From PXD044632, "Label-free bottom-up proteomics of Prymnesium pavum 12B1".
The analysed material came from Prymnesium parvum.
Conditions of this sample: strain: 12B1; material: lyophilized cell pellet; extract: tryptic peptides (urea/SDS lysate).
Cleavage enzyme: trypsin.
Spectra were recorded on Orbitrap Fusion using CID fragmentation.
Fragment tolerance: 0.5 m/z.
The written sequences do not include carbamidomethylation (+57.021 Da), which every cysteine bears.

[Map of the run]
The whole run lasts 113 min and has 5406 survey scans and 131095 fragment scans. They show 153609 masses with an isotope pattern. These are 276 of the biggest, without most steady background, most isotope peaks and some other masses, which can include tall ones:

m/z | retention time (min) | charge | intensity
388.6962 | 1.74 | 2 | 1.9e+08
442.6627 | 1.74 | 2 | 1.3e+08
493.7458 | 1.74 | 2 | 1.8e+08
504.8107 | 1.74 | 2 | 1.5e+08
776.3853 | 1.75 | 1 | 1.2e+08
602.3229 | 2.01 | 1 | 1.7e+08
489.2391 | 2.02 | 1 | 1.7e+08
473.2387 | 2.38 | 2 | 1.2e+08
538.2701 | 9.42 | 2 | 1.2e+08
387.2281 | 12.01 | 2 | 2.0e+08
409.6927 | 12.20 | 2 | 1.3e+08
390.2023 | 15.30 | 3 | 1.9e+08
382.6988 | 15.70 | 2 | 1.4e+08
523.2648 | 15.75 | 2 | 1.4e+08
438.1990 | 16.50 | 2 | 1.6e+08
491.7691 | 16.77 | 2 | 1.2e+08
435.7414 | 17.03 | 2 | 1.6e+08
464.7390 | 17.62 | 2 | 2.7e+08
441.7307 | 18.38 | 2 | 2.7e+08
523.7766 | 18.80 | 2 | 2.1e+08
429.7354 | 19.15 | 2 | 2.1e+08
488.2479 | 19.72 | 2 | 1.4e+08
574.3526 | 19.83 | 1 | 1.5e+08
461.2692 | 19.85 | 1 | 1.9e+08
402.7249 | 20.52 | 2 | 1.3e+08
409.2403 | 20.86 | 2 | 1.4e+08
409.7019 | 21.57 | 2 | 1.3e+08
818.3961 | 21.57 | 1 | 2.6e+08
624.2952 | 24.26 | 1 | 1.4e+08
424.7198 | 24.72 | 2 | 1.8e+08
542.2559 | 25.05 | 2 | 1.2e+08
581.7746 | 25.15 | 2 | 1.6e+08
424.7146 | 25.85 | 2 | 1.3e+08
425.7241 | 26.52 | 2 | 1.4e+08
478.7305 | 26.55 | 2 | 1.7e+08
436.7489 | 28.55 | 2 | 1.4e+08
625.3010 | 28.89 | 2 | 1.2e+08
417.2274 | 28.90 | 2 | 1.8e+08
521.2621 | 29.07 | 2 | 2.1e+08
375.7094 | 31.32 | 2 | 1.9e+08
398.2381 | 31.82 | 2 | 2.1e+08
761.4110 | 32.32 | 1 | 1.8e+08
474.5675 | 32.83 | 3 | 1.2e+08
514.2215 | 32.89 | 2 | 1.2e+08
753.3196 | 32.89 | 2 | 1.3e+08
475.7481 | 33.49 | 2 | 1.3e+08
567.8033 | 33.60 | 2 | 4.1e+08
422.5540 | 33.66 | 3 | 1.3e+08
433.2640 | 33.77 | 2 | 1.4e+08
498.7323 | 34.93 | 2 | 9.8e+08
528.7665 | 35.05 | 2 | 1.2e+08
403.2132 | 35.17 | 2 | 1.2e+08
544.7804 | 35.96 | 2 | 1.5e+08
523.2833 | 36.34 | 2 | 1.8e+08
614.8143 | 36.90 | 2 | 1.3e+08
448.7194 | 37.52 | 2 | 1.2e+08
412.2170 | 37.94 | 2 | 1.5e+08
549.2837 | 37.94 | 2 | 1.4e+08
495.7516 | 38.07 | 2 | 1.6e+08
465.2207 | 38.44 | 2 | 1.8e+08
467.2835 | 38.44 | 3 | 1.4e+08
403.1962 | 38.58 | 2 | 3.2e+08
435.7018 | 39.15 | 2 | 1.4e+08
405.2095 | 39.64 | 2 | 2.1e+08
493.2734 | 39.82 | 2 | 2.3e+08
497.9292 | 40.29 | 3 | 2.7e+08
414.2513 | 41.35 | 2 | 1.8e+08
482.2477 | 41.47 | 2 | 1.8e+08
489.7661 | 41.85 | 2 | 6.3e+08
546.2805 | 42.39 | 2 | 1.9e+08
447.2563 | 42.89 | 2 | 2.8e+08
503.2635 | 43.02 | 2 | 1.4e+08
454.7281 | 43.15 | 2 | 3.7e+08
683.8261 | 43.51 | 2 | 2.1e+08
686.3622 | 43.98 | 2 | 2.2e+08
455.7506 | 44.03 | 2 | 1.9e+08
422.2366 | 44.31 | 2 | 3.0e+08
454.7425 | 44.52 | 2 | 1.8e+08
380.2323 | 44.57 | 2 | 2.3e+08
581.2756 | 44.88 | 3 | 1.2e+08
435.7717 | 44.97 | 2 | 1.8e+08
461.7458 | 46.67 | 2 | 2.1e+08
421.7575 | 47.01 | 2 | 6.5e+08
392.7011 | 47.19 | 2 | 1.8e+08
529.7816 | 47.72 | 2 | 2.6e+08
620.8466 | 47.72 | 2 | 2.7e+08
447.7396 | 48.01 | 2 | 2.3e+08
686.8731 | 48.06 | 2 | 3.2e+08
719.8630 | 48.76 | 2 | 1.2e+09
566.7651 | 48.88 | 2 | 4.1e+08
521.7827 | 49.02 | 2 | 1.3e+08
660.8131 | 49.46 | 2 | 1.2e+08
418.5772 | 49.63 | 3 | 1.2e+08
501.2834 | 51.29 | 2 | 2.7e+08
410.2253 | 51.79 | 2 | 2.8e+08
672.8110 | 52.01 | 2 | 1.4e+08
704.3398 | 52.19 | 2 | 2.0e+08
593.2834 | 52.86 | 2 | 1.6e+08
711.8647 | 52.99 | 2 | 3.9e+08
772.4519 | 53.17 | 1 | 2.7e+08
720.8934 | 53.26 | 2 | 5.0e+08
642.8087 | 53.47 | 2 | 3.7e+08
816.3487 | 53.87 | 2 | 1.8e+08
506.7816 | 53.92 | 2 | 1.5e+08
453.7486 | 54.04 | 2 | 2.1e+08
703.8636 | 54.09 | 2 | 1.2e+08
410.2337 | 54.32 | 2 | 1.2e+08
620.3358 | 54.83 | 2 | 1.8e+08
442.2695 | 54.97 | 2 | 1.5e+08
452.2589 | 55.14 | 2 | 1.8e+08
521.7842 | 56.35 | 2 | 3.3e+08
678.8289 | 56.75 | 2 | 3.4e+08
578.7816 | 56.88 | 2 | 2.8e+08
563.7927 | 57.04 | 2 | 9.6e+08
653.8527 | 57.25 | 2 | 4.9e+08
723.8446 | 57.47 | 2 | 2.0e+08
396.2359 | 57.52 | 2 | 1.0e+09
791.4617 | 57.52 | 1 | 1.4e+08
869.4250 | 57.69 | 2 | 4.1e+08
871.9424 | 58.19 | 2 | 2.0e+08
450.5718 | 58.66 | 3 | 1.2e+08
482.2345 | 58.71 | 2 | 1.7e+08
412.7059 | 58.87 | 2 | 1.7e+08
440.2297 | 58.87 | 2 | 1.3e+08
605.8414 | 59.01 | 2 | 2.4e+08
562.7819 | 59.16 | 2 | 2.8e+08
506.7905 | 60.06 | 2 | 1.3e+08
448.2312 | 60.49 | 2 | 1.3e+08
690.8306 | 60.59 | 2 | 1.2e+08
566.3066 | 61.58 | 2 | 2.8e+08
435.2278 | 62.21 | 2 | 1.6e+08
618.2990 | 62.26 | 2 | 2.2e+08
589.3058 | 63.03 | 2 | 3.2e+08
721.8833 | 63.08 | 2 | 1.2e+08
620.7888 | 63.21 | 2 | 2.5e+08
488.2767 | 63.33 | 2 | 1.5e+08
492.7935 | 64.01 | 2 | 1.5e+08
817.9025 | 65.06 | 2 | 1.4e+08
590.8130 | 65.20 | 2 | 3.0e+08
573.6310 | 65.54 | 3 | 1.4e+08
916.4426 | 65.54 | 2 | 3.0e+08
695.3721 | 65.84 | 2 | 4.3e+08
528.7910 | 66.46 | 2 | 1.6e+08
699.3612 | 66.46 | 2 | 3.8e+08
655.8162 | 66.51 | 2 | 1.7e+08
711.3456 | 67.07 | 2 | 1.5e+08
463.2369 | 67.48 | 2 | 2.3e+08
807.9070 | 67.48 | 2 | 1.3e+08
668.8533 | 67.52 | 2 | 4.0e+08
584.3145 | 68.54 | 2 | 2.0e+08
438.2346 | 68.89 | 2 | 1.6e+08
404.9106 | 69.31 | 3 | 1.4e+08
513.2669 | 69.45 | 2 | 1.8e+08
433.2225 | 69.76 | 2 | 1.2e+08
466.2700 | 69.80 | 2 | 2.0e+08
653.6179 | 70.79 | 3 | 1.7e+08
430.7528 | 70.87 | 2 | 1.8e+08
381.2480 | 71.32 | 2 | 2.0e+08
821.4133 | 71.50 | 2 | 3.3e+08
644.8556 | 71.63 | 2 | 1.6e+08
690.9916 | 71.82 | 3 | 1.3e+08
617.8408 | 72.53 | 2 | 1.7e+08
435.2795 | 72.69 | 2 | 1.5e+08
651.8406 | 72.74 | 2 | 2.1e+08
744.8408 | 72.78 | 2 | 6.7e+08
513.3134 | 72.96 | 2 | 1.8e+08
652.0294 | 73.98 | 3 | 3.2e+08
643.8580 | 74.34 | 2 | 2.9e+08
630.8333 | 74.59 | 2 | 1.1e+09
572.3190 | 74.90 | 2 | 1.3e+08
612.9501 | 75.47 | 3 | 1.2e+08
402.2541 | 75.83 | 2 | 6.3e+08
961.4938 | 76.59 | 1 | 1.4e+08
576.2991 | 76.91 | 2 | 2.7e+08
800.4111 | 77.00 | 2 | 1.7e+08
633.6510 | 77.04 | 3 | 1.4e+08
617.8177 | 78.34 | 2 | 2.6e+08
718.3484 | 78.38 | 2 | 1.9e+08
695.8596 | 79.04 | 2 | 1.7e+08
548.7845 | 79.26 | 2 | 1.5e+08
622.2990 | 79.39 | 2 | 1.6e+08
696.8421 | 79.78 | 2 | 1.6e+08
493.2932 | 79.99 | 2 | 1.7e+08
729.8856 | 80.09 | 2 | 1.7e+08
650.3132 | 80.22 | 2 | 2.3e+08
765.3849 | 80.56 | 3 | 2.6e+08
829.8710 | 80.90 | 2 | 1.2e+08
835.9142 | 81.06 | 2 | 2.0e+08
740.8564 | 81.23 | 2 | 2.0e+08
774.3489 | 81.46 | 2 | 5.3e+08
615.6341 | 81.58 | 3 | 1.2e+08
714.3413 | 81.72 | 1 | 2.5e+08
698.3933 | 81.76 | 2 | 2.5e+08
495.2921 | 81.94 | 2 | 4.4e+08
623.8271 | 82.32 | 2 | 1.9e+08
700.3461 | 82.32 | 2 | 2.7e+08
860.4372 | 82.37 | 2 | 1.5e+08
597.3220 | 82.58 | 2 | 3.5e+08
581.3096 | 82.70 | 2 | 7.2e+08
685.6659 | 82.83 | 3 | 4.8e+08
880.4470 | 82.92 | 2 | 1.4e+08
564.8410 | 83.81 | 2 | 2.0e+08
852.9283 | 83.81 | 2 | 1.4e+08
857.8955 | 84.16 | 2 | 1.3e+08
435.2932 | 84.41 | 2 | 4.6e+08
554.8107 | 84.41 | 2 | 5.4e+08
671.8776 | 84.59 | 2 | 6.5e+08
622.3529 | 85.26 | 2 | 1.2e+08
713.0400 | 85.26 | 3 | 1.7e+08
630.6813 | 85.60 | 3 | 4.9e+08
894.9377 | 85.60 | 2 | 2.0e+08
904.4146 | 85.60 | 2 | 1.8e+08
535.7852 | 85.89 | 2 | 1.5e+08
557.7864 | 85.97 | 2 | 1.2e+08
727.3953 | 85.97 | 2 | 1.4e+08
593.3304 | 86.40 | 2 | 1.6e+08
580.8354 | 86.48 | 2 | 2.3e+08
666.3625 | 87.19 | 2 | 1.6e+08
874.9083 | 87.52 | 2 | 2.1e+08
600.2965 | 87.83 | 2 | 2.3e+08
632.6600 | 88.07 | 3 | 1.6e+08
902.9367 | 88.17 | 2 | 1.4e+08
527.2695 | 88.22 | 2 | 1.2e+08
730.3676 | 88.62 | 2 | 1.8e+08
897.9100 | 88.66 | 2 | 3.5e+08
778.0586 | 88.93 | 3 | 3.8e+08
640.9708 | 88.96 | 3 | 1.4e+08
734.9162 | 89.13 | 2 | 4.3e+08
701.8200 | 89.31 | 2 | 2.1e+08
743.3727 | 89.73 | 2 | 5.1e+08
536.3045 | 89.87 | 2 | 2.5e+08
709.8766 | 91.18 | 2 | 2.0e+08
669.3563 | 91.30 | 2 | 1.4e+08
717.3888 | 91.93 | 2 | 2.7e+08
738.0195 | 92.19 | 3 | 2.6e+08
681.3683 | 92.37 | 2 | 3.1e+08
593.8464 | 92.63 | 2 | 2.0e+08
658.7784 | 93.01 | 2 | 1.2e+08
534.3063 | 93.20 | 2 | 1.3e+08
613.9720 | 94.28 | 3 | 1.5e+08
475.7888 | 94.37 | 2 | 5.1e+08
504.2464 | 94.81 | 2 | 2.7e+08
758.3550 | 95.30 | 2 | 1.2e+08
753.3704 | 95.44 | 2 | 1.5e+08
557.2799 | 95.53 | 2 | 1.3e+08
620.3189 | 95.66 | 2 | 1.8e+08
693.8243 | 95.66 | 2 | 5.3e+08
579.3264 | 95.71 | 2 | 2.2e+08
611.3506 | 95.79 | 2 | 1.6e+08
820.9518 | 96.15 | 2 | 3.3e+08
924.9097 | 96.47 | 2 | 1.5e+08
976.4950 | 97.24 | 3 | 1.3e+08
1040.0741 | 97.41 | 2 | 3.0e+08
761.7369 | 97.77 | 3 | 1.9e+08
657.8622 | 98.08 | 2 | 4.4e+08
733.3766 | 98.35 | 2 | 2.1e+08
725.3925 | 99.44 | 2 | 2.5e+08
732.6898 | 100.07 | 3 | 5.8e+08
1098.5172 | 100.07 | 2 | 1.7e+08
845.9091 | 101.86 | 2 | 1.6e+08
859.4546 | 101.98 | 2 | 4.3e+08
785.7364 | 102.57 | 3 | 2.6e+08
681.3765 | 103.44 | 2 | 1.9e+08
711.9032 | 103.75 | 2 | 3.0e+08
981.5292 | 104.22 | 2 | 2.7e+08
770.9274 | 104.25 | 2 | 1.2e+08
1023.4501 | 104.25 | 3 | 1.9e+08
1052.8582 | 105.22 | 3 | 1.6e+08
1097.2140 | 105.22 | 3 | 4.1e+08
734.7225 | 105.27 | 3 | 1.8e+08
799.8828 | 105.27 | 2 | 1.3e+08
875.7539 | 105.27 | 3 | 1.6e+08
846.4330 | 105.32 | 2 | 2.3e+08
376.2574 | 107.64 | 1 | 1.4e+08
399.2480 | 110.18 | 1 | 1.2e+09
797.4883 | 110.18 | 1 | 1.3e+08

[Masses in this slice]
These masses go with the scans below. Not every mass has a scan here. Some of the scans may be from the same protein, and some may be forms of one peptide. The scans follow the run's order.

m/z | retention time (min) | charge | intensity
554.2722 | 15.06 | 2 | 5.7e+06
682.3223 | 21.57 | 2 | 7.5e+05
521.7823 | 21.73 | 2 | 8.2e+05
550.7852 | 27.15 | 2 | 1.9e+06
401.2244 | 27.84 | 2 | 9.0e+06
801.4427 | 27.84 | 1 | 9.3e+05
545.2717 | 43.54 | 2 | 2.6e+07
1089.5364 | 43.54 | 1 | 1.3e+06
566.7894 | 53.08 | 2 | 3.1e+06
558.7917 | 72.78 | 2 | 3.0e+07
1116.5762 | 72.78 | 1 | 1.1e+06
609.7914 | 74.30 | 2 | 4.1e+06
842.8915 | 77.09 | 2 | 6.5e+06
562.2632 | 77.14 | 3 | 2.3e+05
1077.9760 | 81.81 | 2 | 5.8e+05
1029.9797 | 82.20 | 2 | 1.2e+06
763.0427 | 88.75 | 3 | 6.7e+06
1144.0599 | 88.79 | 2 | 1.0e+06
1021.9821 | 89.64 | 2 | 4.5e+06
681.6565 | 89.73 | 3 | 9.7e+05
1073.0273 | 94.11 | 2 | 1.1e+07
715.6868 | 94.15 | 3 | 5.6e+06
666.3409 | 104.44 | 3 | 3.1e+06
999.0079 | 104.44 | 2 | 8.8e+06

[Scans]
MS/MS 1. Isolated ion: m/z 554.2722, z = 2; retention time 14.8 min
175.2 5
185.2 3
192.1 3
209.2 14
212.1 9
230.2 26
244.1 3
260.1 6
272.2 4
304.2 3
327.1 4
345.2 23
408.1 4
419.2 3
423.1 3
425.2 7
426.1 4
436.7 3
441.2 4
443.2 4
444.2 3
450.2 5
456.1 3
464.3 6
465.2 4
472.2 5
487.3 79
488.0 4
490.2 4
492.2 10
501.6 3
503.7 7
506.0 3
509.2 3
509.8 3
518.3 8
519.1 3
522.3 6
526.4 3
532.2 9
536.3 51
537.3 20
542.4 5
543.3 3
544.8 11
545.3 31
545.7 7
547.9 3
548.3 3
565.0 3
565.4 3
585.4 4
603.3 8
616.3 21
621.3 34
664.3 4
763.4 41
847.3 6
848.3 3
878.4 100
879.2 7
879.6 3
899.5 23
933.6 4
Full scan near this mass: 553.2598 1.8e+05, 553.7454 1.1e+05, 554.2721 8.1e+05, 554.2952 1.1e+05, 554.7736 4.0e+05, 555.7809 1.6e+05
Proposed peptide: TKDFEPSQR
Conf.: 99%
Marked peaks:
| m/z | ion |
|---|---|
| 175.2 | y1 |
| 487.3 | y4 |
| 616.3 | y5 |
| 763.4 | y6 |
| 878.4 | y7 |
| 230.2 | b2 |
| 345.2 | b3 |
| 492.2 | b4 |
| 621.3 | b5 |
| 933.6 | b8 |
| 212.1 | b2-18 |
| 327.1 | b3-18 |
| 603.3 | b5-18 |
| 464.3 | a4 |
| 545.3 | prec-18^2+ |

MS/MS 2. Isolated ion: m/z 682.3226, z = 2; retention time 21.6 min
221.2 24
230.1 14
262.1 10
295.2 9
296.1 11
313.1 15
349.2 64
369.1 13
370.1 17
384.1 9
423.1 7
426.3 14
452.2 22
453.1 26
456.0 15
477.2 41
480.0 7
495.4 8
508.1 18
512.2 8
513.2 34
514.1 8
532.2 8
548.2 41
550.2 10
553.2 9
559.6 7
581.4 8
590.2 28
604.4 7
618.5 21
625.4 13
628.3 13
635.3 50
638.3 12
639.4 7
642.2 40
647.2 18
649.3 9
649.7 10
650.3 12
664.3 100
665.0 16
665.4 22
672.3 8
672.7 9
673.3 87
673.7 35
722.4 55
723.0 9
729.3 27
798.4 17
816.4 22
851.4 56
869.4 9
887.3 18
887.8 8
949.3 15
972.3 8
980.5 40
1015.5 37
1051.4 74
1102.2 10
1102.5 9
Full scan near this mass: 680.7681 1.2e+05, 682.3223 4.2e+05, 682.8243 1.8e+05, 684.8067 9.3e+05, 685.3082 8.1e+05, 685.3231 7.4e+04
Proposed peptide: ALQAEESSAQSSR
Conf.: 99%
Marked peaks:
| m/z | ion |
|---|---|
| 262.1 | y2 |
| 349.2 | y3 |
| 477.2 | y4 |
| 548.2 | y5 |
| 635.3 | y6 |
| 722.4 | y7 |
| 851.4 | y8 |
| 426.3 | y8^2+ |
| 980.5 | y9 |
| 1051.4 | y10 |
| 313.1 | b3 |
| 384.1 | b4 |
| 513.2 | b5 |
| 642.2 | b6 |
| 729.3 | b7 |
| 816.4 | b8 |
| 887.3 | b9 |
| 1015.5 | b10 |
| 1102.5 | b11 |
| 581.4 | y11-18^2+ |
| 295.2 | b3-18 |
| 625.4 | b6-17 |
| 798.4 | b8-18 |
| 869.4 | b9-18 |
| 673.3 | prec-18^2+ |
| 514.1 | b5 13C |

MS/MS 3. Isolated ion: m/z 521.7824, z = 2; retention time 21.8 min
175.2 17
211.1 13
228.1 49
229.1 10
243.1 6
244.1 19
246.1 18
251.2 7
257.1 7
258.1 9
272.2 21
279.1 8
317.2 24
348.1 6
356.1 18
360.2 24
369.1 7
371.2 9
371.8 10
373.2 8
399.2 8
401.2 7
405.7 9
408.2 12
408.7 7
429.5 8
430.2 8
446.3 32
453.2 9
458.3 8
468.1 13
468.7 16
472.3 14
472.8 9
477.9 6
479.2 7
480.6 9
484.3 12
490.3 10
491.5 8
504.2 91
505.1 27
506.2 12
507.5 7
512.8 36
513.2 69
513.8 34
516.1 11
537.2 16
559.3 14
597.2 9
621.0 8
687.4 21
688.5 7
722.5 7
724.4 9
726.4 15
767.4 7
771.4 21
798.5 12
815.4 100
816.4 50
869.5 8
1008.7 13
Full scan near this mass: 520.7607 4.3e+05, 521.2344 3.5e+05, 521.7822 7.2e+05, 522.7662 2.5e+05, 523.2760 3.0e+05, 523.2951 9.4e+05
Proposed peptide: VQQQLEAAR
Conf.: 99%
Marked peaks:
| m/z | ion |
|---|---|
| 175.2 | y1 |
| 246.1 | y2 |
| 317.2 | y3 |
| 446.3 | y4 |
| 559.3 | y5 |
| 687.4 | y6 |
| 815.4 | y7 |
| 408.7 | y7^2+ |
| 472.3 | y8^2+ |
| 228.1 | b2 |
| 356.1 | b3 |
| 484.3 | b4 |
| 597.2 | b5 |
| 726.4 | b6 |
| 211.1 | b2-17 |
| 513.2 | prec-18^2+ |
| 688.5 | y6 13C |
| 816.4 | y7 13C |

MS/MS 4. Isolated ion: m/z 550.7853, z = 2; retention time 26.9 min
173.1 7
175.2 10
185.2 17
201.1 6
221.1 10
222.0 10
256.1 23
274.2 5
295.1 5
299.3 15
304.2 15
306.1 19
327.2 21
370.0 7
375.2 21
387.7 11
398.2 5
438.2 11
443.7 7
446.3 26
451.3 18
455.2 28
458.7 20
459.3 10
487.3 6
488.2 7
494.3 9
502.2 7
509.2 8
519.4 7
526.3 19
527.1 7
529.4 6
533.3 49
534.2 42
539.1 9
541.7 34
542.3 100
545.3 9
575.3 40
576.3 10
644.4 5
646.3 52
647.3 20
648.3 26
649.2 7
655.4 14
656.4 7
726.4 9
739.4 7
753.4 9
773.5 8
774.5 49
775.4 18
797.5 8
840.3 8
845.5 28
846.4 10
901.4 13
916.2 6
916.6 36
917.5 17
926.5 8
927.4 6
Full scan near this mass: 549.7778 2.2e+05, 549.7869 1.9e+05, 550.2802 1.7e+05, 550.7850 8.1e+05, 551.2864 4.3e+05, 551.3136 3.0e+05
Proposed peptide: LAAAQAEAAER
Conf.: 99%
Marked peaks:
| m/z | ion |
|---|---|
| 175.2 | y1 |
| 304.2 | y2 |
| 375.2 | y3 |
| 446.3 | y4 |
| 575.3 | y5 |
| 646.3 | y6 |
| 774.5 | y7 |
| 387.7 | y7^2+ |
| 845.5 | y8 |
| 916.6 | y9 |
| 458.7 | y9^2+ |
| 494.3 | y10^2+ |
| 185.2 | b2 |
| 256.1 | b3 |
| 327.2 | b4 |
| 455.2 | b5 |
| 526.3 | b6 |
| 655.4 | b7 |
| 726.4 | b8 |
| 797.5 | b9 |
| 926.5 | b10 |
| 438.2 | b5-17 |
| 509.2 | b6-17 |
| 299.3 | a4 |
| 541.7 | prec-18^2+ |
| 527.1 | b6 13C |
| 576.3 | y5 13C |
| 647.3 | y6 13C |
| 656.4 | b7 13C |
| 775.4 | y7 13C |
| 846.4 | y8 13C |
| 917.5 | y9 13C |
| 927.4 | b10 13C |

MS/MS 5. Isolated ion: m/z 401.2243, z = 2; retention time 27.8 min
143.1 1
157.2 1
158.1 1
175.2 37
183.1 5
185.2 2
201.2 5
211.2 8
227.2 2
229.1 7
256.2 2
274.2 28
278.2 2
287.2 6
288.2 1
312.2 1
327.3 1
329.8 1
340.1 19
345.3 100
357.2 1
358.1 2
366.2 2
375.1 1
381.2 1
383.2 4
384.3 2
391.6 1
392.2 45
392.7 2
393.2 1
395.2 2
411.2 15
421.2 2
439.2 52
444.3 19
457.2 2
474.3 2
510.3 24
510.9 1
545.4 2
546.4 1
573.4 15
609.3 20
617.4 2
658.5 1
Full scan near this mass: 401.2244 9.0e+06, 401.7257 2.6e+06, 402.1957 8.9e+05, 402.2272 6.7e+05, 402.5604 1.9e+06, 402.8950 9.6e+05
Proposed peptide: EVEVAVR
Conf.: 85%
Marked peaks:
| m/z | ion |
|---|---|
| 175.2 | y1 |
| 274.2 | y2 |
| 345.3 | y3 |
| 444.3 | y4 |
| 573.4 | y5 |
| 287.2 | y5^2+ |
| 229.1 | b2 |
| 278.2 | y5-18^2+ |
| 211.2 | b2-18 |
| 340.1 | b3-18 |
| 439.2 | b4-18 |
| 510.3 | b5-18 |
| 609.3 | b6-18 |
| 201.2 | a2 |
| 392.2 | prec-18^2+ |

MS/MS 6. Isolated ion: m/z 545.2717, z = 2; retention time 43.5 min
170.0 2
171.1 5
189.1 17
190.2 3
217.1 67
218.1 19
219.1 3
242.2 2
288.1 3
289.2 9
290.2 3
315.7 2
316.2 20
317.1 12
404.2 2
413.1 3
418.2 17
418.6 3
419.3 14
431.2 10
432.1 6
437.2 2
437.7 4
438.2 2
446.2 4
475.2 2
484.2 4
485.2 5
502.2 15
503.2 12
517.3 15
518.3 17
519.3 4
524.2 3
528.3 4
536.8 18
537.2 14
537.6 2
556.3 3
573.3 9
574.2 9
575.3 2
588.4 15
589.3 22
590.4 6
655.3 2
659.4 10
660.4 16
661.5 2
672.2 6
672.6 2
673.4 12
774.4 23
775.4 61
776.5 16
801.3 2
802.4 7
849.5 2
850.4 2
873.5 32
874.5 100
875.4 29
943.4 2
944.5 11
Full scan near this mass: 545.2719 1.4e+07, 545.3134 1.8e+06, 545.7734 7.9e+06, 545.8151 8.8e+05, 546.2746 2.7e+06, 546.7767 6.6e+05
Proposed peptide: SEVDAAVEAAK
Conf.: 99%
Marked peaks:
| m/z | ion |
|---|---|
| 289.2 | y3 |
| 418.2 | y4 |
| 517.3 | y5 |
| 588.4 | y6 |
| 659.4 | y7 |
| 774.4 | y8 |
| 873.5 | y9 |
| 437.2 | y9^2+ |
| 217.1 | b2 |
| 316.2 | b3 |
| 431.2 | b4 |
| 502.2 | b5 |
| 573.3 | b6 |
| 672.2 | b7 |
| 801.3 | b8 |
| 943.4 | b10 |
| 413.1 | b4-18 |
| 484.2 | b5-18 |
| 485.2 | b5-17 |
| 556.3 | b6-17 |
| 189.1 | a2 |
| 288.1 | a3 |

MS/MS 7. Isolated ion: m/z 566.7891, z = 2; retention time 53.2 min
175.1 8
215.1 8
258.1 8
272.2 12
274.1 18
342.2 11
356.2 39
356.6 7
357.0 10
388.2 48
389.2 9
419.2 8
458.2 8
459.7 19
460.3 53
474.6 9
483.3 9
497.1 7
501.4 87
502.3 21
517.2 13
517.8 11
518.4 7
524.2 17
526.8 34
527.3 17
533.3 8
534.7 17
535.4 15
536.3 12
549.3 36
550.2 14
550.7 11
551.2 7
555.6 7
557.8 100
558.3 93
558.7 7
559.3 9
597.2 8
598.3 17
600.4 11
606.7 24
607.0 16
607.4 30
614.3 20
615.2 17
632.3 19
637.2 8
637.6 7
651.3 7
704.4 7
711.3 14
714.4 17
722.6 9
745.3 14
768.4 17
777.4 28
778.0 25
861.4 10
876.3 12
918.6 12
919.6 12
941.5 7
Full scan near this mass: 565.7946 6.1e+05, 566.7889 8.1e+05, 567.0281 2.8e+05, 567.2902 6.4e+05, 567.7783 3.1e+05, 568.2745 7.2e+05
Proposed peptide: VDGM[Oxidation]NVLNVR
Conf.: 99%
Marked peaks:
| m/z | ion |
|---|---|
| 175.1 | y1 |
| 274.1 | y2 |
| 388.2 | y3 |
| 501.4 | y4 |
| 600.4 | y5 |
| 714.4 | y6 |
| 861.4 | y7 |
| 918.6 | y8 |
| 459.7 | y8^2+ |
| 517.2 | y9^2+ |
| 215.1 | b2 |
| 272.2 | b3 |
| 419.2 | b4 |
| 533.3 | b5 |
| 632.3 | b6 |
| 745.3 | b7 |
| 483.3 | y4-18 |
| 614.3 | b6-18 |
| 941.5 | b9-17 |
| 557.8 | prec-18^2+ |
| 389.2 | y3 13C |
| 502.3 | y4 13C |

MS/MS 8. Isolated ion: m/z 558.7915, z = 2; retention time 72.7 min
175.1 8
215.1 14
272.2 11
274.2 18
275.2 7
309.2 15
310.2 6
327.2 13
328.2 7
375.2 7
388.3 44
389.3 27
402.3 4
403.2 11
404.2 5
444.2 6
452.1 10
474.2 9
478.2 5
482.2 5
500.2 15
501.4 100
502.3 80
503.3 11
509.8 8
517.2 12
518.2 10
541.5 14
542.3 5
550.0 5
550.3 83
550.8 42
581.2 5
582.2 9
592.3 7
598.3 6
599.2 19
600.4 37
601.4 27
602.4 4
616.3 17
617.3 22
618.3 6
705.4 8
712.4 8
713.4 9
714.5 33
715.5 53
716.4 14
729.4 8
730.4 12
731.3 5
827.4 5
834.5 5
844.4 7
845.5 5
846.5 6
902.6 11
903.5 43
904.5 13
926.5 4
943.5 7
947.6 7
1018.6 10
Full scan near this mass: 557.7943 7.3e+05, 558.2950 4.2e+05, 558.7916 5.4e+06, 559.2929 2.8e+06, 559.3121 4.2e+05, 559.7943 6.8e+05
Compared with scan 7, this peptide measures about 16.00 Da lighter. Shared peaks include that scan's b2, b3, y1, y2, y3, y4, y5 and y6. Shifted by that mass: scan 7's b4 to 403.2, b5 to 517.2, b6 to 616.3, b7 to 729.4, y8 to 902.6.
Proposed peptide: VDGMNVLNVR
Conf.: 99%
Marked peaks:
| m/z | ion |
|---|---|
| 175.1 | y1 |
| 274.2 | y2 |
| 388.3 | y3 |
| 501.4 | y4 |
| 600.4 | y5 |
| 714.5 | y6 |
| 902.6 | y8 |
| 215.1 | b2 |
| 272.2 | b3 |
| 403.2 | b4 |
| 517.2 | b5 |
| 616.3 | b6 |
| 729.4 | b7 |
| 500.2 | b5-17 |
| 598.3 | b6-18 |
| 599.2 | b6-17 |
| 712.4 | b7-17 |
| 375.2 | a4 |
| 550.3 | prec-18^2+ |

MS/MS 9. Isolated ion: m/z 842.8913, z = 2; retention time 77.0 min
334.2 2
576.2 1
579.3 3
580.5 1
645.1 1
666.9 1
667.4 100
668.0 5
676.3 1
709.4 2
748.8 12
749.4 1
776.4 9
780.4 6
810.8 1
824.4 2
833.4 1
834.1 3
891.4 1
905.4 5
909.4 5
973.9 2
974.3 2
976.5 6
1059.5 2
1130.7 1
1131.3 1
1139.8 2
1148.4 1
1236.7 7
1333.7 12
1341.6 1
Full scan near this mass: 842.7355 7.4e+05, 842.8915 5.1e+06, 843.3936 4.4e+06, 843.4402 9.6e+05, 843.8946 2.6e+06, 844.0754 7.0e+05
Proposed peptide: STYPPYAEPAAFDGAK
Conf.: 99%
Marked peaks:
| m/z | ion |
|---|---|
| 776.4 | y8 |
| 905.4 | y9 |
| 976.5 | y10 |
| 1236.7 | y12 |
| 1333.7 | y13 |
| 667.4 | y13^2+ |
| 748.8 | y14^2+ |
| 709.4 | b6 |
| 780.4 | b7 |
| 909.4 | b8 |
| 334.2 | b3-18 |
| 891.4 | b8-18 |
| 1059.5 | b10-18 |
| 834.1 | prec-18^2+ |

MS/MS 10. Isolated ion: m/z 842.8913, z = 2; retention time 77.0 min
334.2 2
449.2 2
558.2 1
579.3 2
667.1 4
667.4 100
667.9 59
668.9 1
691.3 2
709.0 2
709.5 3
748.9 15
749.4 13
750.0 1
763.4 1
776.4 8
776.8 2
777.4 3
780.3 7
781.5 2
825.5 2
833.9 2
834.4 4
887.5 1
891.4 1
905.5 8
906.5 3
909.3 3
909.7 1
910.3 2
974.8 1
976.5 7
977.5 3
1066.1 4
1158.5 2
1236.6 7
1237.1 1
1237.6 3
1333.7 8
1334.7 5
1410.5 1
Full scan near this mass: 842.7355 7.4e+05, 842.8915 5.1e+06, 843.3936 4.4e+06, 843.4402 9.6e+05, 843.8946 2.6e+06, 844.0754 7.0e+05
The same precursor as scan 9 and at about the same time. The peaks in common include that scan's b8, y8, y9, y10, y12, y13, y13^2+ and y14^2+.
Proposed peptide: STYPPYAEPAAFDGAK
Conf.: 90%
Marked peaks:
| m/z | ion |
|---|---|
| 776.4 | y8 |
| 905.5 | y9 |
| 976.5 | y10 |
| 1236.6 | y12 |
| 1333.7 | y13 |
| 667.4 | y13^2+ |
| 748.9 | y14^2+ |
| 449.2 | b4 |
| 709.5 | b6 |
| 780.3 | b7 |
| 909.3 | b8 |
| 334.2 | b3-18 |
| 691.3 | b6-18 |
| 891.4 | b8-18 |
| 833.9 | prec-18^2+ |
| 781.5 | b7 13C |
| 906.5 | y9 13C |
| 977.5 | y10 13C |
| 1334.7 | y13 13C |

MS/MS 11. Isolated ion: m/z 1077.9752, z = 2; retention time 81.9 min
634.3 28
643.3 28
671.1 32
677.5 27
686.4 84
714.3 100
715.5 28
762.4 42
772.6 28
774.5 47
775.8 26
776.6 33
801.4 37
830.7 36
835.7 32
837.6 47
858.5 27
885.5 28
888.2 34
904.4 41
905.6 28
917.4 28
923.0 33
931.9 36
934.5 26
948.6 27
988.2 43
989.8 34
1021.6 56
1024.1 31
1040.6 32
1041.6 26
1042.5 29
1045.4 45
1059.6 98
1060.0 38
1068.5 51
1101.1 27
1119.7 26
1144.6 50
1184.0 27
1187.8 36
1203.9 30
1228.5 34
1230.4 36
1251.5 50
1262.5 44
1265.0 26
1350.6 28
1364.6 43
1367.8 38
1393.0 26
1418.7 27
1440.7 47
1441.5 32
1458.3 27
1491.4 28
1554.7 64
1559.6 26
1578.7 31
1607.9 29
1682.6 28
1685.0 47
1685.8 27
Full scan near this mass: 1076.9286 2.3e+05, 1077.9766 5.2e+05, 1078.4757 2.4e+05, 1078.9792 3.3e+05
Proposed peptide: NQAYANELTEQMQMQEAR
Conf.: 90%
Marked peaks:
| m/z | ion |
|---|---|
| 634.3 | y5 |
| 762.4 | y6 |
| 1251.5 | y10 |
| 1364.6 | y11 |
| 1607.9 | y13 |
| 904.4 | b8 |
| 1262.5 | b11 |

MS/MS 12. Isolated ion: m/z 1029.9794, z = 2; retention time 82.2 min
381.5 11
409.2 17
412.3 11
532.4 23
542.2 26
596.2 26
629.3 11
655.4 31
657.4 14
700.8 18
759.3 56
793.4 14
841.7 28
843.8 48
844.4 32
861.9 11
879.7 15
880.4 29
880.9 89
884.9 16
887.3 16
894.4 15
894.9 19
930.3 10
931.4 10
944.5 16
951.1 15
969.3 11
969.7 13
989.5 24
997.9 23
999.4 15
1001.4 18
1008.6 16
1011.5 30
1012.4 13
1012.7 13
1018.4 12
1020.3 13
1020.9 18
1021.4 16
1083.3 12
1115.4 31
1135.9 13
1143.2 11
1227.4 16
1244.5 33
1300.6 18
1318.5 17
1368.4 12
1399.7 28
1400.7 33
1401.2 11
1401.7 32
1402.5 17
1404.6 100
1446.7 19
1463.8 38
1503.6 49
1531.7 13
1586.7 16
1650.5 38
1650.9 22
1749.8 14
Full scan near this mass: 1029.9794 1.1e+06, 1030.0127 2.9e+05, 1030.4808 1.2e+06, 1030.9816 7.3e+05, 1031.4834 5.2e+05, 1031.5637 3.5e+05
Proposed peptide: LPVVFVCENNQYGM[Oxidation]GTSK
Conf.: 99%
Marked peaks:
| m/z | ion |
|---|---|
| 596.2 | y6 |
| 759.3 | y7 |
| 887.3 | y8 |
| 1001.4 | y9 |
| 1115.4 | y10 |
| 1244.5 | y11 |
| 1404.6 | y12 |
| 1503.6 | y13 |
| 1650.5 | y14 |
| 1749.8 | y15 |
| 409.2 | b4 |
| 655.4 | b6 |
| 944.5 | b8 |
| 1300.6 | b11 |
| 1463.8 | b12 |
| 1446.7 | b12-17 |
| 1020.9 | prec-18^2+ |

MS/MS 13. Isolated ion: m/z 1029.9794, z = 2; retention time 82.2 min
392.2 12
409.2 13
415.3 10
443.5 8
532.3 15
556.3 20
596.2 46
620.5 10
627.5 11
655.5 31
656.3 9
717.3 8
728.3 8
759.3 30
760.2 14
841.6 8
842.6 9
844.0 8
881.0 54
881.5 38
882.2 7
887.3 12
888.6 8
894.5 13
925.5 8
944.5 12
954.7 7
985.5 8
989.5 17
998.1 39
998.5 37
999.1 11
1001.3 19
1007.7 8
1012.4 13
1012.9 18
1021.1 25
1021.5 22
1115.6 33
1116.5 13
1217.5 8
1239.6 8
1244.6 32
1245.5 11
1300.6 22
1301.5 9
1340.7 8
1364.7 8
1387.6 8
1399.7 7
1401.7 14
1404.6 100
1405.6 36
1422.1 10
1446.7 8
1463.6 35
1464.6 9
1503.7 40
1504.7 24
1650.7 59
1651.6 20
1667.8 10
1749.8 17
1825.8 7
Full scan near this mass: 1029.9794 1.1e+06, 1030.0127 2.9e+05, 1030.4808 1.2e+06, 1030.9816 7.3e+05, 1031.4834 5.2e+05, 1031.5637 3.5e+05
Same precursor as scan 12 and at about the same time. The peaks in common include scan 12's y8, y9, y10, y11, y12, y13, y14 and y15.
Proposed peptide: LPVVFVCENNQYGM[Oxidation]GTSK
Conf.: 99%
Marked peaks:
| m/z | ion |
|---|---|
| 392.2 | y4 |
| 596.2 | y6 |
| 759.3 | y7 |
| 887.3 | y8 |
| 1001.3 | y9 |
| 1115.6 | y10 |
| 1244.6 | y11 |
| 1404.6 | y12 |
| 1503.7 | y13 |
| 1650.7 | y14 |
| 1749.8 | y15 |
| 409.2 | b4 |
| 556.3 | b5 |
| 655.5 | b6 |
| 944.5 | b8 |
| 1300.6 | b11 |
| 1463.6 | b12 |
| 1667.8 | b14 |
| 1825.8 | b16 |
| 1387.6 | y12-17 |
| 1446.7 | b12-17 |
| 627.5 | a6 |
| 1021.1 | prec-18^2+ |
| 656.3 | b6 13C |
| 760.2 | y7 13C |
| 1116.5 | y10 13C |
| 1245.5 | y11 13C |
| 1301.5 | b11 13C |
| 1405.6 | y12 13C |
| 1464.6 | b12 13C |
| 1504.7 | y13 13C |
| 1651.6 | y14 13C |

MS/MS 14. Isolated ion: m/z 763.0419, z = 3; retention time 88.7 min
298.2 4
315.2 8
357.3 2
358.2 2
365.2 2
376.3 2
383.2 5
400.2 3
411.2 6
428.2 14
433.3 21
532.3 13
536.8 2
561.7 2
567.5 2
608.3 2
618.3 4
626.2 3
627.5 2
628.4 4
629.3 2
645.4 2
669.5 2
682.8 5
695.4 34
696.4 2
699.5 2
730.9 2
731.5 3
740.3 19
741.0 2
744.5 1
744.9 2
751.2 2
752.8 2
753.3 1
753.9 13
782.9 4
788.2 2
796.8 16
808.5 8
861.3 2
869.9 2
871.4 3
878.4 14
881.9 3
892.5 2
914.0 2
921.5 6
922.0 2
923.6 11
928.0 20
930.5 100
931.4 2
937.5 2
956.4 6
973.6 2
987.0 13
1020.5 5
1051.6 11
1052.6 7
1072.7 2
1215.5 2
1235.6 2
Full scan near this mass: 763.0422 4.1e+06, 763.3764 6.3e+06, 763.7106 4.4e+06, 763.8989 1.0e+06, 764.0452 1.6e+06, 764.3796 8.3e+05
Proposed peptide: ANELPPAHELYEDIYVGQTK
Conf.: 99%
Marked peaks:
| m/z | ion |
|---|---|
| 376.3 | y3 |
| 433.3 | y4 |
| 532.3 | y5 |
| 695.4 | y6 |
| 808.5 | y7 |
| 923.6 | y8 |
| 881.9 | y15^2+ |
| 930.5 | y16^2+ |
| 987.0 | y17^2+ |
| 1051.6 | y18^2+ |
| 315.2 | b3 |
| 428.2 | b4 |
| 1235.6 | b11 |
| 618.3 | b11^2+ |
| 682.8 | b12^2+ |
| 740.3 | b13^2+ |
| 796.8 | b14^2+ |
| 878.4 | b15^2+ |
| 928.0 | b16^2+ |
| 956.4 | b17^2+ |
| 1020.5 | b18^2+ |
| 921.5 | y16-18^2+ |
| 298.2 | b3-17 |
| 411.2 | b4-17 |
| 731.5 | b13-18^2+ |
| 400.2 | a4 |
| 696.4 | y6 13C |

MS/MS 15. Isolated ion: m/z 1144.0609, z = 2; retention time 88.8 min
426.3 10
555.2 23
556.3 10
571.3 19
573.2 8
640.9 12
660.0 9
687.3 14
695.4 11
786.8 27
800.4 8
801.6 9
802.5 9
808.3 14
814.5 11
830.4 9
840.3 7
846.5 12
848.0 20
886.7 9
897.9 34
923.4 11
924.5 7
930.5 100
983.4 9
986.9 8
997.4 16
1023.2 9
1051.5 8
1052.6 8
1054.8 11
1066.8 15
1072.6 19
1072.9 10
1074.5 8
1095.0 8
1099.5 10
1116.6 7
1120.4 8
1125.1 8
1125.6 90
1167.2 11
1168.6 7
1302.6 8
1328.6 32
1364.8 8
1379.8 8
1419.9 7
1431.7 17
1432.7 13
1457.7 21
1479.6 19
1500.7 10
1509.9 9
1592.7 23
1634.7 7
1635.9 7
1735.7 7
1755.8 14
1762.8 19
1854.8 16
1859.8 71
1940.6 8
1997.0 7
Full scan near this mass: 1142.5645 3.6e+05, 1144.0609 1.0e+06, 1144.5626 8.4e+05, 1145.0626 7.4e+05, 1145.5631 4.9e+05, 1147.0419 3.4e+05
The same neutral mass as scan 14, in a different charge state and at about the same time. Recurring here: that scan's y6, y7, y8, y16^2+, y17^2+ and y18^2+.
Proposed peptide: ANELPPAHELYEDIYVGQTK
Conf.: 99%
Marked peaks:
| m/z | ion |
|---|---|
| 695.4 | y6 |
| 808.3 | y7 |
| 923.4 | y8 |
| 1052.6 | y9 |
| 1328.6 | y11 |
| 1457.7 | y12 |
| 1762.8 | y15 |
| 1859.8 | y16 |
| 930.5 | y16^2+ |
| 986.9 | y17^2+ |
| 1051.5 | y18^2+ |
| 830.4 | b8 |
| 1072.6 | b10 |
| 1364.8 | b12 |
| 1479.6 | b13 |
| 1592.7 | b14 |
| 1755.8 | b15 |
| 1854.8 | b16 |
| 1099.5 | y19-18^2+ |
| 924.5 | y8 13C |

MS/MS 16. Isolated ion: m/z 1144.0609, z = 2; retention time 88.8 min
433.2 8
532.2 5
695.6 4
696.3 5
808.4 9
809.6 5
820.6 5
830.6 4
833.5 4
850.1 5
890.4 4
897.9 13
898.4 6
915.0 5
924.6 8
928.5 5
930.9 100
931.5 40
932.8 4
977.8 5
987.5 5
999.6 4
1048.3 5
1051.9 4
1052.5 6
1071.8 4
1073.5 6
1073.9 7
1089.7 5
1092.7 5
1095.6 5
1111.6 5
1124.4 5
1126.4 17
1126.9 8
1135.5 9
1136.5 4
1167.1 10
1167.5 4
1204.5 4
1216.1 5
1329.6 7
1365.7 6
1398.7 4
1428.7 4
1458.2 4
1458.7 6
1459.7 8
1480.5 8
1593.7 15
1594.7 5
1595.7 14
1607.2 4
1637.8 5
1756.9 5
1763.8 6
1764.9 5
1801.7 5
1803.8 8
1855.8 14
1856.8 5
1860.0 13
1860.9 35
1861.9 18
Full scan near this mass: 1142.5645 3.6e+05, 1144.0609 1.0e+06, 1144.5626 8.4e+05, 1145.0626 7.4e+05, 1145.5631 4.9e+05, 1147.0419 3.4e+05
The same precursor as scan 15 and at about the same time. Shared peaks include scan 15's b8, y7, y9, y16 and y16^2+.
Proposed peptide: ANELPPAHELYEDIYVGQTK
Conf.: 99%
Marked peaks:
| m/z | ion |
|---|---|
| 433.2 | y4 |
| 532.2 | y5 |
| 808.4 | y7 |
| 1052.5 | y9 |
| 833.5 | y14^2+ |
| 1860.0 | y16 |
| 930.9 | y16^2+ |
| 830.6 | b8 |
| 931.5 | a9 |

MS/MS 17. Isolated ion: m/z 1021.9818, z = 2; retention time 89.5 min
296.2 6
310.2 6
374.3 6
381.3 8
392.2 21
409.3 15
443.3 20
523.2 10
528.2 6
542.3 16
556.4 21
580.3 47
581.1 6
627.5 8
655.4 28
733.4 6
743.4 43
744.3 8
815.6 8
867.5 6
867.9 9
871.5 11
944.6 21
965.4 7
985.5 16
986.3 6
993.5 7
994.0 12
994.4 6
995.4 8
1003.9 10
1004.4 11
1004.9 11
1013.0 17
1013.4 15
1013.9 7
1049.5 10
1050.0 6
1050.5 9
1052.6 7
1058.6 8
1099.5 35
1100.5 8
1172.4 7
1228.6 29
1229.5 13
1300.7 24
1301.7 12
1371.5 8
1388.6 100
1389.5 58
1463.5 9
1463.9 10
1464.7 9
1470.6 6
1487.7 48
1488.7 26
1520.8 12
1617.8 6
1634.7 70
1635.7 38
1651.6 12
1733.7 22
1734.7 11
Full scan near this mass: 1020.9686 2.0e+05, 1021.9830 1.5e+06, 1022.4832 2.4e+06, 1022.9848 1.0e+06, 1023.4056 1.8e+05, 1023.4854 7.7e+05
Against scan 12, the neutral mass is about 16.00 Da lighter. The peaks in common include scan 12's b4, b6, b8, b11 and b12. Shifted by that mass: that scan's y6 to 580.3, y7 to 743.4, y8 to 871.5, y9 to 985.5, y10 to 1099.5.
Proposed peptide: LPVVFVCENNQYGMGTSK
Conf.: 99%
Marked peaks:
| m/z | ion |
|---|---|
| 392.2 | y4 |
| 523.2 | y5 |
| 580.3 | y6 |
| 743.4 | y7 |
| 871.5 | y8 |
| 985.5 | y9 |
| 1099.5 | y10 |
| 1228.6 | y11 |
| 1388.6 | y12 |
| 1487.7 | y13 |
| 1634.7 | y14 |
| 1733.7 | y15 |
| 867.5 | y15^2+ |
| 965.4 | y17^2+ |
| 310.2 | b3 |
| 409.3 | b4 |
| 556.4 | b5 |
| 655.4 | b6 |
| 815.6 | b7 |
| 944.6 | b8 |
| 1058.6 | b9 |
| 1300.7 | b11 |
| 1463.9 | b12 |
| 1520.8 | b13 |
| 374.3 | y4-18 |
| 1371.5 | y12-17 |
| 1470.6 | y13-17 |
| 1617.8 | y14-17 |
| 381.3 | a4 |
| 627.5 | a6 |
| 1013.0 | prec-18^2+ |
| 581.1 | y6 13C |
| 744.3 | y7 13C |
| 986.3 | y9 13C |
| 1100.5 | y10 13C |
| 1229.5 | y11 13C |
| 1301.7 | b11 13C |
| 1389.5 | y12 13C |
| 1464.7 | b12 13C |
| 1488.7 | y13 13C |
| 1635.7 | y14 13C |
| 1734.7 | y15 13C |

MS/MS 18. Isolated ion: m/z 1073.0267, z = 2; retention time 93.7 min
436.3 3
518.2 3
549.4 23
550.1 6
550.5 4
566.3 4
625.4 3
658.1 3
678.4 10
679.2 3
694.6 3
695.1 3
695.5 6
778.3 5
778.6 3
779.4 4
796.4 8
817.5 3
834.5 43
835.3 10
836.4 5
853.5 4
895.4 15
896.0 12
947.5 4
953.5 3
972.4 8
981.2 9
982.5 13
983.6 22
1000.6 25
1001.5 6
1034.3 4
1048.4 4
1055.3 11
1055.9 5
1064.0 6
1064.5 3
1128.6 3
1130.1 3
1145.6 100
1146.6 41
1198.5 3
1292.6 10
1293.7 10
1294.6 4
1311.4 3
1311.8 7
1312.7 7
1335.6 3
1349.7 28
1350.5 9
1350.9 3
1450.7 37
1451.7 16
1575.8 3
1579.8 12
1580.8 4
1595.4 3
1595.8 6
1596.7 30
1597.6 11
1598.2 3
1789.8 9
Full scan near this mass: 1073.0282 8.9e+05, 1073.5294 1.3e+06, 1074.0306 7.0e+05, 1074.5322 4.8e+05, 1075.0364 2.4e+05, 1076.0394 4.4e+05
Proposed peptide: ALGNPLETGFPTISNDQSGAR
Conf.: 99%
Marked peaks:
| m/z | ion |
|---|---|
| 834.5 | y8 |
| 947.5 | y9 |
| 1048.4 | y10 |
| 1145.6 | y11 |
| 1292.6 | y12 |
| 1349.7 | y13 |
| 1450.7 | y14 |
| 1579.8 | y15 |
| 1789.8 | y17 |
| 895.4 | y17^2+ |
| 981.2 | y19^2+ |
| 566.3 | b6 |
| 695.5 | b7 |
| 796.4 | b8 |
| 853.5 | b9 |
| 1000.6 | b10 |
| 1198.5 | b12 |
| 1311.8 | b13 |
| 817.5 | y8-17 |
| 1128.6 | y11-17 |
| 436.3 | b5-17 |
| 549.4 | b6-17 |
| 678.4 | b7-17 |
| 778.6 | b8-18 |
| 982.5 | b10-18 |
| 983.6 | b10-17 |
| 1064.0 | prec-18^2+ |
| 679.2 | b7-17 13C |
| 1001.5 | b10 13C |
| 1146.6 | y11 13C |
| 1312.7 | b13 13C |
| 1350.5 | y13 13C |
| 1451.7 | y14 13C |
| 1580.8 | y15 13C |

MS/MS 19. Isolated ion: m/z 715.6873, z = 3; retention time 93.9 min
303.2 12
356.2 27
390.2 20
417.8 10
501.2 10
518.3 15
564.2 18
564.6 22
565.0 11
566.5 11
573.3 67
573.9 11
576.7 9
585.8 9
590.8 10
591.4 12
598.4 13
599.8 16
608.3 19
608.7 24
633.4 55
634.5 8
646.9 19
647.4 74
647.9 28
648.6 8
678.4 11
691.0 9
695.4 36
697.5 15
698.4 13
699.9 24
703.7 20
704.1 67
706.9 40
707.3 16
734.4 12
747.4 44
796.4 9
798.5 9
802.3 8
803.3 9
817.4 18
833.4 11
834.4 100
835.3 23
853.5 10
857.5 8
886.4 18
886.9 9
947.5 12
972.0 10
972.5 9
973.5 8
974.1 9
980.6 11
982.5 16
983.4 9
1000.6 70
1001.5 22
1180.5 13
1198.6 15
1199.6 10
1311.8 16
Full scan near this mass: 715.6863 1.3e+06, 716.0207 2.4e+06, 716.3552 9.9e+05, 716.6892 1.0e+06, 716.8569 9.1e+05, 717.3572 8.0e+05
Same neutral mass as scan 18, at another charge and at about the same time. Shared peaks include that scan's b7, b8, b9, b10, b12, b13, y8 and y9.
Proposed peptide: ALGNPLETGFPTISNDQSGAR
Conf.: 99%
Marked peaks:
| m/z | ion |
|---|---|
| 303.2 | y3 |
| 390.2 | y4 |
| 518.3 | y5 |
| 633.4 | y6 |
| 747.4 | y7 |
| 834.4 | y8 |
| 417.8 | y8^2+ |
| 947.5 | y9 |
| 573.3 | y11^2+ |
| 646.9 | y12^2+ |
| 356.2 | b4 |
| 566.5 | b6 |
| 695.4 | b7 |
| 796.4 | b8 |
| 853.5 | b9 |
| 1000.6 | b10 |
| 1198.6 | b12 |
| 599.8 | b12^2+ |
| 1311.8 | b13 |
| 699.9 | b14^2+ |
| 817.4 | y8-17 |
| 678.4 | b7-17 |
| 982.5 | b10-18 |
| 691.0 | b14-18^2+ |
| 501.2 | y5-17 or b10^2+ |
| 634.5 | y6 13C |
| 835.3 | y8 13C |
| 983.4 | b10-18 13C |
| 1001.5 | b10 13C |
| 1199.6 | b12 13C |

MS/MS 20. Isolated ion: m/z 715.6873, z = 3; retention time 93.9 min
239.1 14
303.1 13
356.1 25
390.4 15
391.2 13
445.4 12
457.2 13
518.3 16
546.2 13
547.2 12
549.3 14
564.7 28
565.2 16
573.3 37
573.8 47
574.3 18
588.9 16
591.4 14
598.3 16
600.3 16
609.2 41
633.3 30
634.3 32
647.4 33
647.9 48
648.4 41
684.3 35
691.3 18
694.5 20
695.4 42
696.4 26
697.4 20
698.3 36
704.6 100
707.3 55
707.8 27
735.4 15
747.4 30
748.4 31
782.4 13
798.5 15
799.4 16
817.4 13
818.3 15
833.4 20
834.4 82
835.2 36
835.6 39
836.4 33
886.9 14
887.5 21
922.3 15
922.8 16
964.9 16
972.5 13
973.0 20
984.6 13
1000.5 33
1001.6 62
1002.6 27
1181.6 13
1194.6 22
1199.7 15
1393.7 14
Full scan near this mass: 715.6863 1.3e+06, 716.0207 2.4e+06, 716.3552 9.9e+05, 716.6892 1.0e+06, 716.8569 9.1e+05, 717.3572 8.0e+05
Same precursor as scan 19 and at about the same time. The peaks in common include scan 19's b10, y3, y4, y5, y6, y7, y8 and y11^2+.
Proposed peptide: ALGNPLETGFPTISNDQSGAR
Conf.: 90%
Marked peaks:
| m/z | ion |
|---|---|
| 303.1 | y3 |
| 390.4 | y4 |
| 518.3 | y5 |
| 633.3 | y6 |
| 747.4 | y7 |
| 834.4 | y8 |
| 573.3 | y11^2+ |
| 356.1 | b4 |
| 695.4 | b7 |
| 1000.5 | b10 |
| 922.3 | b18^2+ |
| 817.4 | y8-17 |
| 1181.6 | b12-17 |
| 549.3 | b11^2+ or b6-17 |
| 835.2 | y8 13C |

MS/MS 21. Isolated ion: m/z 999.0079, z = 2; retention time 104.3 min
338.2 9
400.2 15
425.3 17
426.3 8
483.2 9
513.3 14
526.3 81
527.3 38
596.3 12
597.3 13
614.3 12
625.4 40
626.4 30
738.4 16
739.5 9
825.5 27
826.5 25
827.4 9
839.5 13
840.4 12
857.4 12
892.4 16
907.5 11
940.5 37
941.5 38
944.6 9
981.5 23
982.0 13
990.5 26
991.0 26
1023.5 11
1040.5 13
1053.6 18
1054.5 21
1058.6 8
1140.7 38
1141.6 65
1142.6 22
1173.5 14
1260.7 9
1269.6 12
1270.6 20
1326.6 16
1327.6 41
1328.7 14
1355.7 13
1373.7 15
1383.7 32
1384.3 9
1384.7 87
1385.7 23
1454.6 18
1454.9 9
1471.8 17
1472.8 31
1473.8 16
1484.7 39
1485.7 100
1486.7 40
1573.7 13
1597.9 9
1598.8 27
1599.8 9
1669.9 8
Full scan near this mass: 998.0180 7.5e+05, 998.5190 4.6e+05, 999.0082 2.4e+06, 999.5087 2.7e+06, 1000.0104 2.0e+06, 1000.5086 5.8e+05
Proposed peptide: LTNALTGGESLDSLVTSYR
Conf.: 99%
Marked peaks:
| m/z | ion |
|---|---|
| 338.2 | y2 |
| 425.3 | y3 |
| 526.3 | y4 |
| 625.4 | y5 |
| 738.4 | y6 |
| 825.5 | y7 |
| 940.5 | y8 |
| 1053.6 | y9 |
| 1140.7 | y10 |
| 1269.6 | y11 |
| 1326.6 | y12 |
| 1383.7 | y13 |
| 1484.7 | y14 |
| 1597.9 | y15 |
| 400.2 | b4 |
| 513.3 | b5 |
| 614.3 | b6 |
| 857.4 | b9 |
| 944.6 | b10 |
| 1471.8 | b15 |
| 597.3 | b6-17 |
| 839.5 | b9-18 |
| 1355.7 | b14-17 |
| 527.3 | y4 13C |
| 739.5 | y6 13C |

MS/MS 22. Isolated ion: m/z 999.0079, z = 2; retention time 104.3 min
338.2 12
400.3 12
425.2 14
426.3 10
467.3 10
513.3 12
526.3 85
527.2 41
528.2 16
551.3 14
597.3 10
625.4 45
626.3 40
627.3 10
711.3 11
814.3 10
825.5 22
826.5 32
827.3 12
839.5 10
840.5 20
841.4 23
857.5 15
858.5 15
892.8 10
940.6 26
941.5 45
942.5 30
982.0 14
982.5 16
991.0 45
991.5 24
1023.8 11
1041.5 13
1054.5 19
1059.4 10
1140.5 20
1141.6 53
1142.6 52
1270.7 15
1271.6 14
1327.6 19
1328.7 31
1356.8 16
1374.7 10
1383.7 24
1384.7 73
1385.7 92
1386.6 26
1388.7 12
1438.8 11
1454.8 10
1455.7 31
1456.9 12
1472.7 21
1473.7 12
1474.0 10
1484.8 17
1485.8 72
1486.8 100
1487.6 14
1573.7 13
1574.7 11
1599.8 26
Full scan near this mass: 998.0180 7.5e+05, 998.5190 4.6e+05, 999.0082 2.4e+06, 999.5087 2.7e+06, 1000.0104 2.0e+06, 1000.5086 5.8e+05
The same precursor as scan 21 and at about the same time. The peaks in common include that scan's y3, y4, y5, y7, y8, y10, y13 and y14.
Proposed peptide: LTNALTGGESLDSLVTSYR
Conf.: 99%
Marked peaks:
| m/z | ion |
|---|---|
| 338.2 | y2 |
| 425.2 | y3 |
| 526.3 | y4 |
| 625.4 | y5 |
| 825.5 | y7 |
| 940.6 | y8 |
| 1140.5 | y10 |
| 1383.7 | y13 |
| 1484.8 | y14 |
| 400.3 | b4 |
| 513.3 | b5 |
| 857.5 | b9 |
| 597.3 | b6-17 |
| 711.3 | b8-17 |
| 839.5 | b9-18 |
| 840.5 | b9-17 |
| 1454.8 | b15-17 |
| 991.0 | prec-17^2+ |

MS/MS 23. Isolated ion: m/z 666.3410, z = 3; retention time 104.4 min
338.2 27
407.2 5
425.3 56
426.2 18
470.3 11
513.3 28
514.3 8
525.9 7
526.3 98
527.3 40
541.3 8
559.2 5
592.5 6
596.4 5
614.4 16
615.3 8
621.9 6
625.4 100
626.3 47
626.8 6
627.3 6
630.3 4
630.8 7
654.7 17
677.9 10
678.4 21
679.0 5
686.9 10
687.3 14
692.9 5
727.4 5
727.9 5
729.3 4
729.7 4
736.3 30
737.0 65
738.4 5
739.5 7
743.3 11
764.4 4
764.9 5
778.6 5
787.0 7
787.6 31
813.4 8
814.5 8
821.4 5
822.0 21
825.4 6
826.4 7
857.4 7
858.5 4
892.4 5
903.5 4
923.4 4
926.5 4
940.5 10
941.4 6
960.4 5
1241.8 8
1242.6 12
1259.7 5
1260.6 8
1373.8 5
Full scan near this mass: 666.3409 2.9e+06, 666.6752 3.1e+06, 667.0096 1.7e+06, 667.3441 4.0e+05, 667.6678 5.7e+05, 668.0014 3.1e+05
Same neutral mass as scan 21, in a different charge state and at about the same time. The peaks in common include scan 21's b9, y2, y3, y4, y5, y6, y7 and y8.
Proposed peptide: LTNALTGGESLDSLVTSYR
Conf.: 99%
Marked peaks:
| m/z | ion |
|---|---|
| 338.2 | y2 |
| 425.3 | y3 |
| 526.3 | y4 |
| 625.4 | y5 |
| 738.4 | y6 |
| 825.4 | y7 |
| 940.5 | y8 |
| 743.3 | y14^2+ |
| 513.3 | b5 |
| 614.4 | b6 |
| 857.4 | b9 |
| 1259.7 | b13 |
| 630.3 | b13^2+ |
| 687.3 | b14^2+ |
| 736.3 | b15^2+ |
| 787.0 | b16^2+ |
| 407.2 | y3-18 |
| 596.4 | b6-18 |
| 926.5 | b10-18 |
| 1242.6 | b13-17 |
| 677.9 | b14-18^2+ |
| 727.4 | b15-18^2+ |
| 821.4 | b17-18^2+ |
| 426.2 | y3 13C |
| 514.3 | b5 13C |
| 615.3 | b6 13C |
| 626.3 | y5 13C |
| 858.5 | b9 13C |
| 941.4 | y8 13C |

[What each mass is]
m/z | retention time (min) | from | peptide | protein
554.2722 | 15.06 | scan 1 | TKDFEPSQR | Uncharacterized protein (A0AB34K9F6)
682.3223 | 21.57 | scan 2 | ALQAEESSAQSSR | GRIP domain-containing protein (A0AB34IFH3)
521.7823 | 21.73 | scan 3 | VQQQLEAAR | GRIP domain-containing protein (A0AB34IFH3)
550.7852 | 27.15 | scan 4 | LAAAQAEAAER | GRIP domain-containing protein (A0AB34IFH3)
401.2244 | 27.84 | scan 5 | EVEVAVR | pyruvate dehydrogenase (acetyl-transferring) (A0AB34JG81)
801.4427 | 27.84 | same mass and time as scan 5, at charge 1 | EVEVAVR | pyruvate dehydrogenase (acetyl-transferring) (A0AB34JG81)
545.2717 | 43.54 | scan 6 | SEVDAAVEAAK | pyruvate dehydrogenase (acetyl-transferring) (A0AB34JG81)
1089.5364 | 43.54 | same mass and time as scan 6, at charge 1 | SEVDAAVEAAK | pyruvate dehydrogenase (acetyl-transferring) (A0AB34JG81)
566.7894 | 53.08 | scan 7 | VDGM[Oxidation]NVLNVR | pyruvate dehydrogenase (acetyl-transferring) (A0AB34JG81)
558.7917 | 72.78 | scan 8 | VDGMNVLNVR | pyruvate dehydrogenase (acetyl-transferring) (A0AB34JG81)
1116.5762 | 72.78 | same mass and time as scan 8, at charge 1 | VDGMNVLNVR | pyruvate dehydrogenase (acetyl-transferring) (A0AB34JG81)
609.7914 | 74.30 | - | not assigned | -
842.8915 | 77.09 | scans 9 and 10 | STYPPYAEPAAFDGAK | pyruvate dehydrogenase (acetyl-transferring) (A0AB34JG81)
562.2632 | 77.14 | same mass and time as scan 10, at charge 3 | STYPPYAEPAAFDGAK | pyruvate dehydrogenase (acetyl-transferring) (A0AB34JG81)
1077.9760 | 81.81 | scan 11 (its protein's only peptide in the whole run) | NQAYANELTEQMQMQEAR | Meiosis-specific nuclear structural protein 1 (A0AB34IBA8) (rests on one peptide)
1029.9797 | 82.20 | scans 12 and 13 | LPVVFVCENNQYGM[Oxidation]GTSK | pyruvate dehydrogenase (acetyl-transferring) (A0AB34JG81)
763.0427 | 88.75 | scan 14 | ANELPPAHELYEDIYVGQTK | pyruvate dehydrogenase (acetyl-transferring) (A0AB34JG81)
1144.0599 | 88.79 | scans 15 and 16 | ANELPPAHELYEDIYVGQTK | pyruvate dehydrogenase (acetyl-transferring) (A0AB34JG81)
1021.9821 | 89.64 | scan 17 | LPVVFVCENNQYGMGTSK | pyruvate dehydrogenase (acetyl-transferring) (A0AB34JG81)
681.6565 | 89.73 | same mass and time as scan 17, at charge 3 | LPVVFVCENNQYGMGTSK | pyruvate dehydrogenase (acetyl-transferring) (A0AB34JG81)
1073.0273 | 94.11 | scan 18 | ALGNPLETGFPTISNDQSGAR | Uncharacterized protein (A0AB34K9F6)
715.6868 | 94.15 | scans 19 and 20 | ALGNPLETGFPTISNDQSGAR | Uncharacterized protein (A0AB34K9F6)
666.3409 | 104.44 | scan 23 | LTNALTGGESLDSLVTSYR | pyruvate dehydrogenase (acetyl-transferring) (A0AB34JG81)
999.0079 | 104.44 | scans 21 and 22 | LTNALTGGESLDSLVTSYR | pyruvate dehydrogenase (acetyl-transferring) (A0AB34JG81)

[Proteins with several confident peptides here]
- Scans 1, 18, 19 and 20: 2 peptides of Uncharacterized protein (AB1Y20_000749, A0AB34K9F6). These scans cover residues 108-128 and 146-154 of its 183 residues.
- Scans 2, 3 and 4: 3 peptides of GRIP domain-containing protein (AB1Y20_013813, A0AB34IFH3). These scans cover residues 613-623, 871-883 and 1171-1179 of its 1551 residues.
- Scans 5, 6, 7, 8, 9, 10, 12, 13, 14, 15, 16, 17, 21, 22 and 23: 7 peptides of pyruvate dehydrogenase (acetyl-transferring) (AB1Y20_023430, A0AB34JG81). These scans cover residues 19-34, 119-137, 236-253, 274-283 and 356-393 of its 413 residues.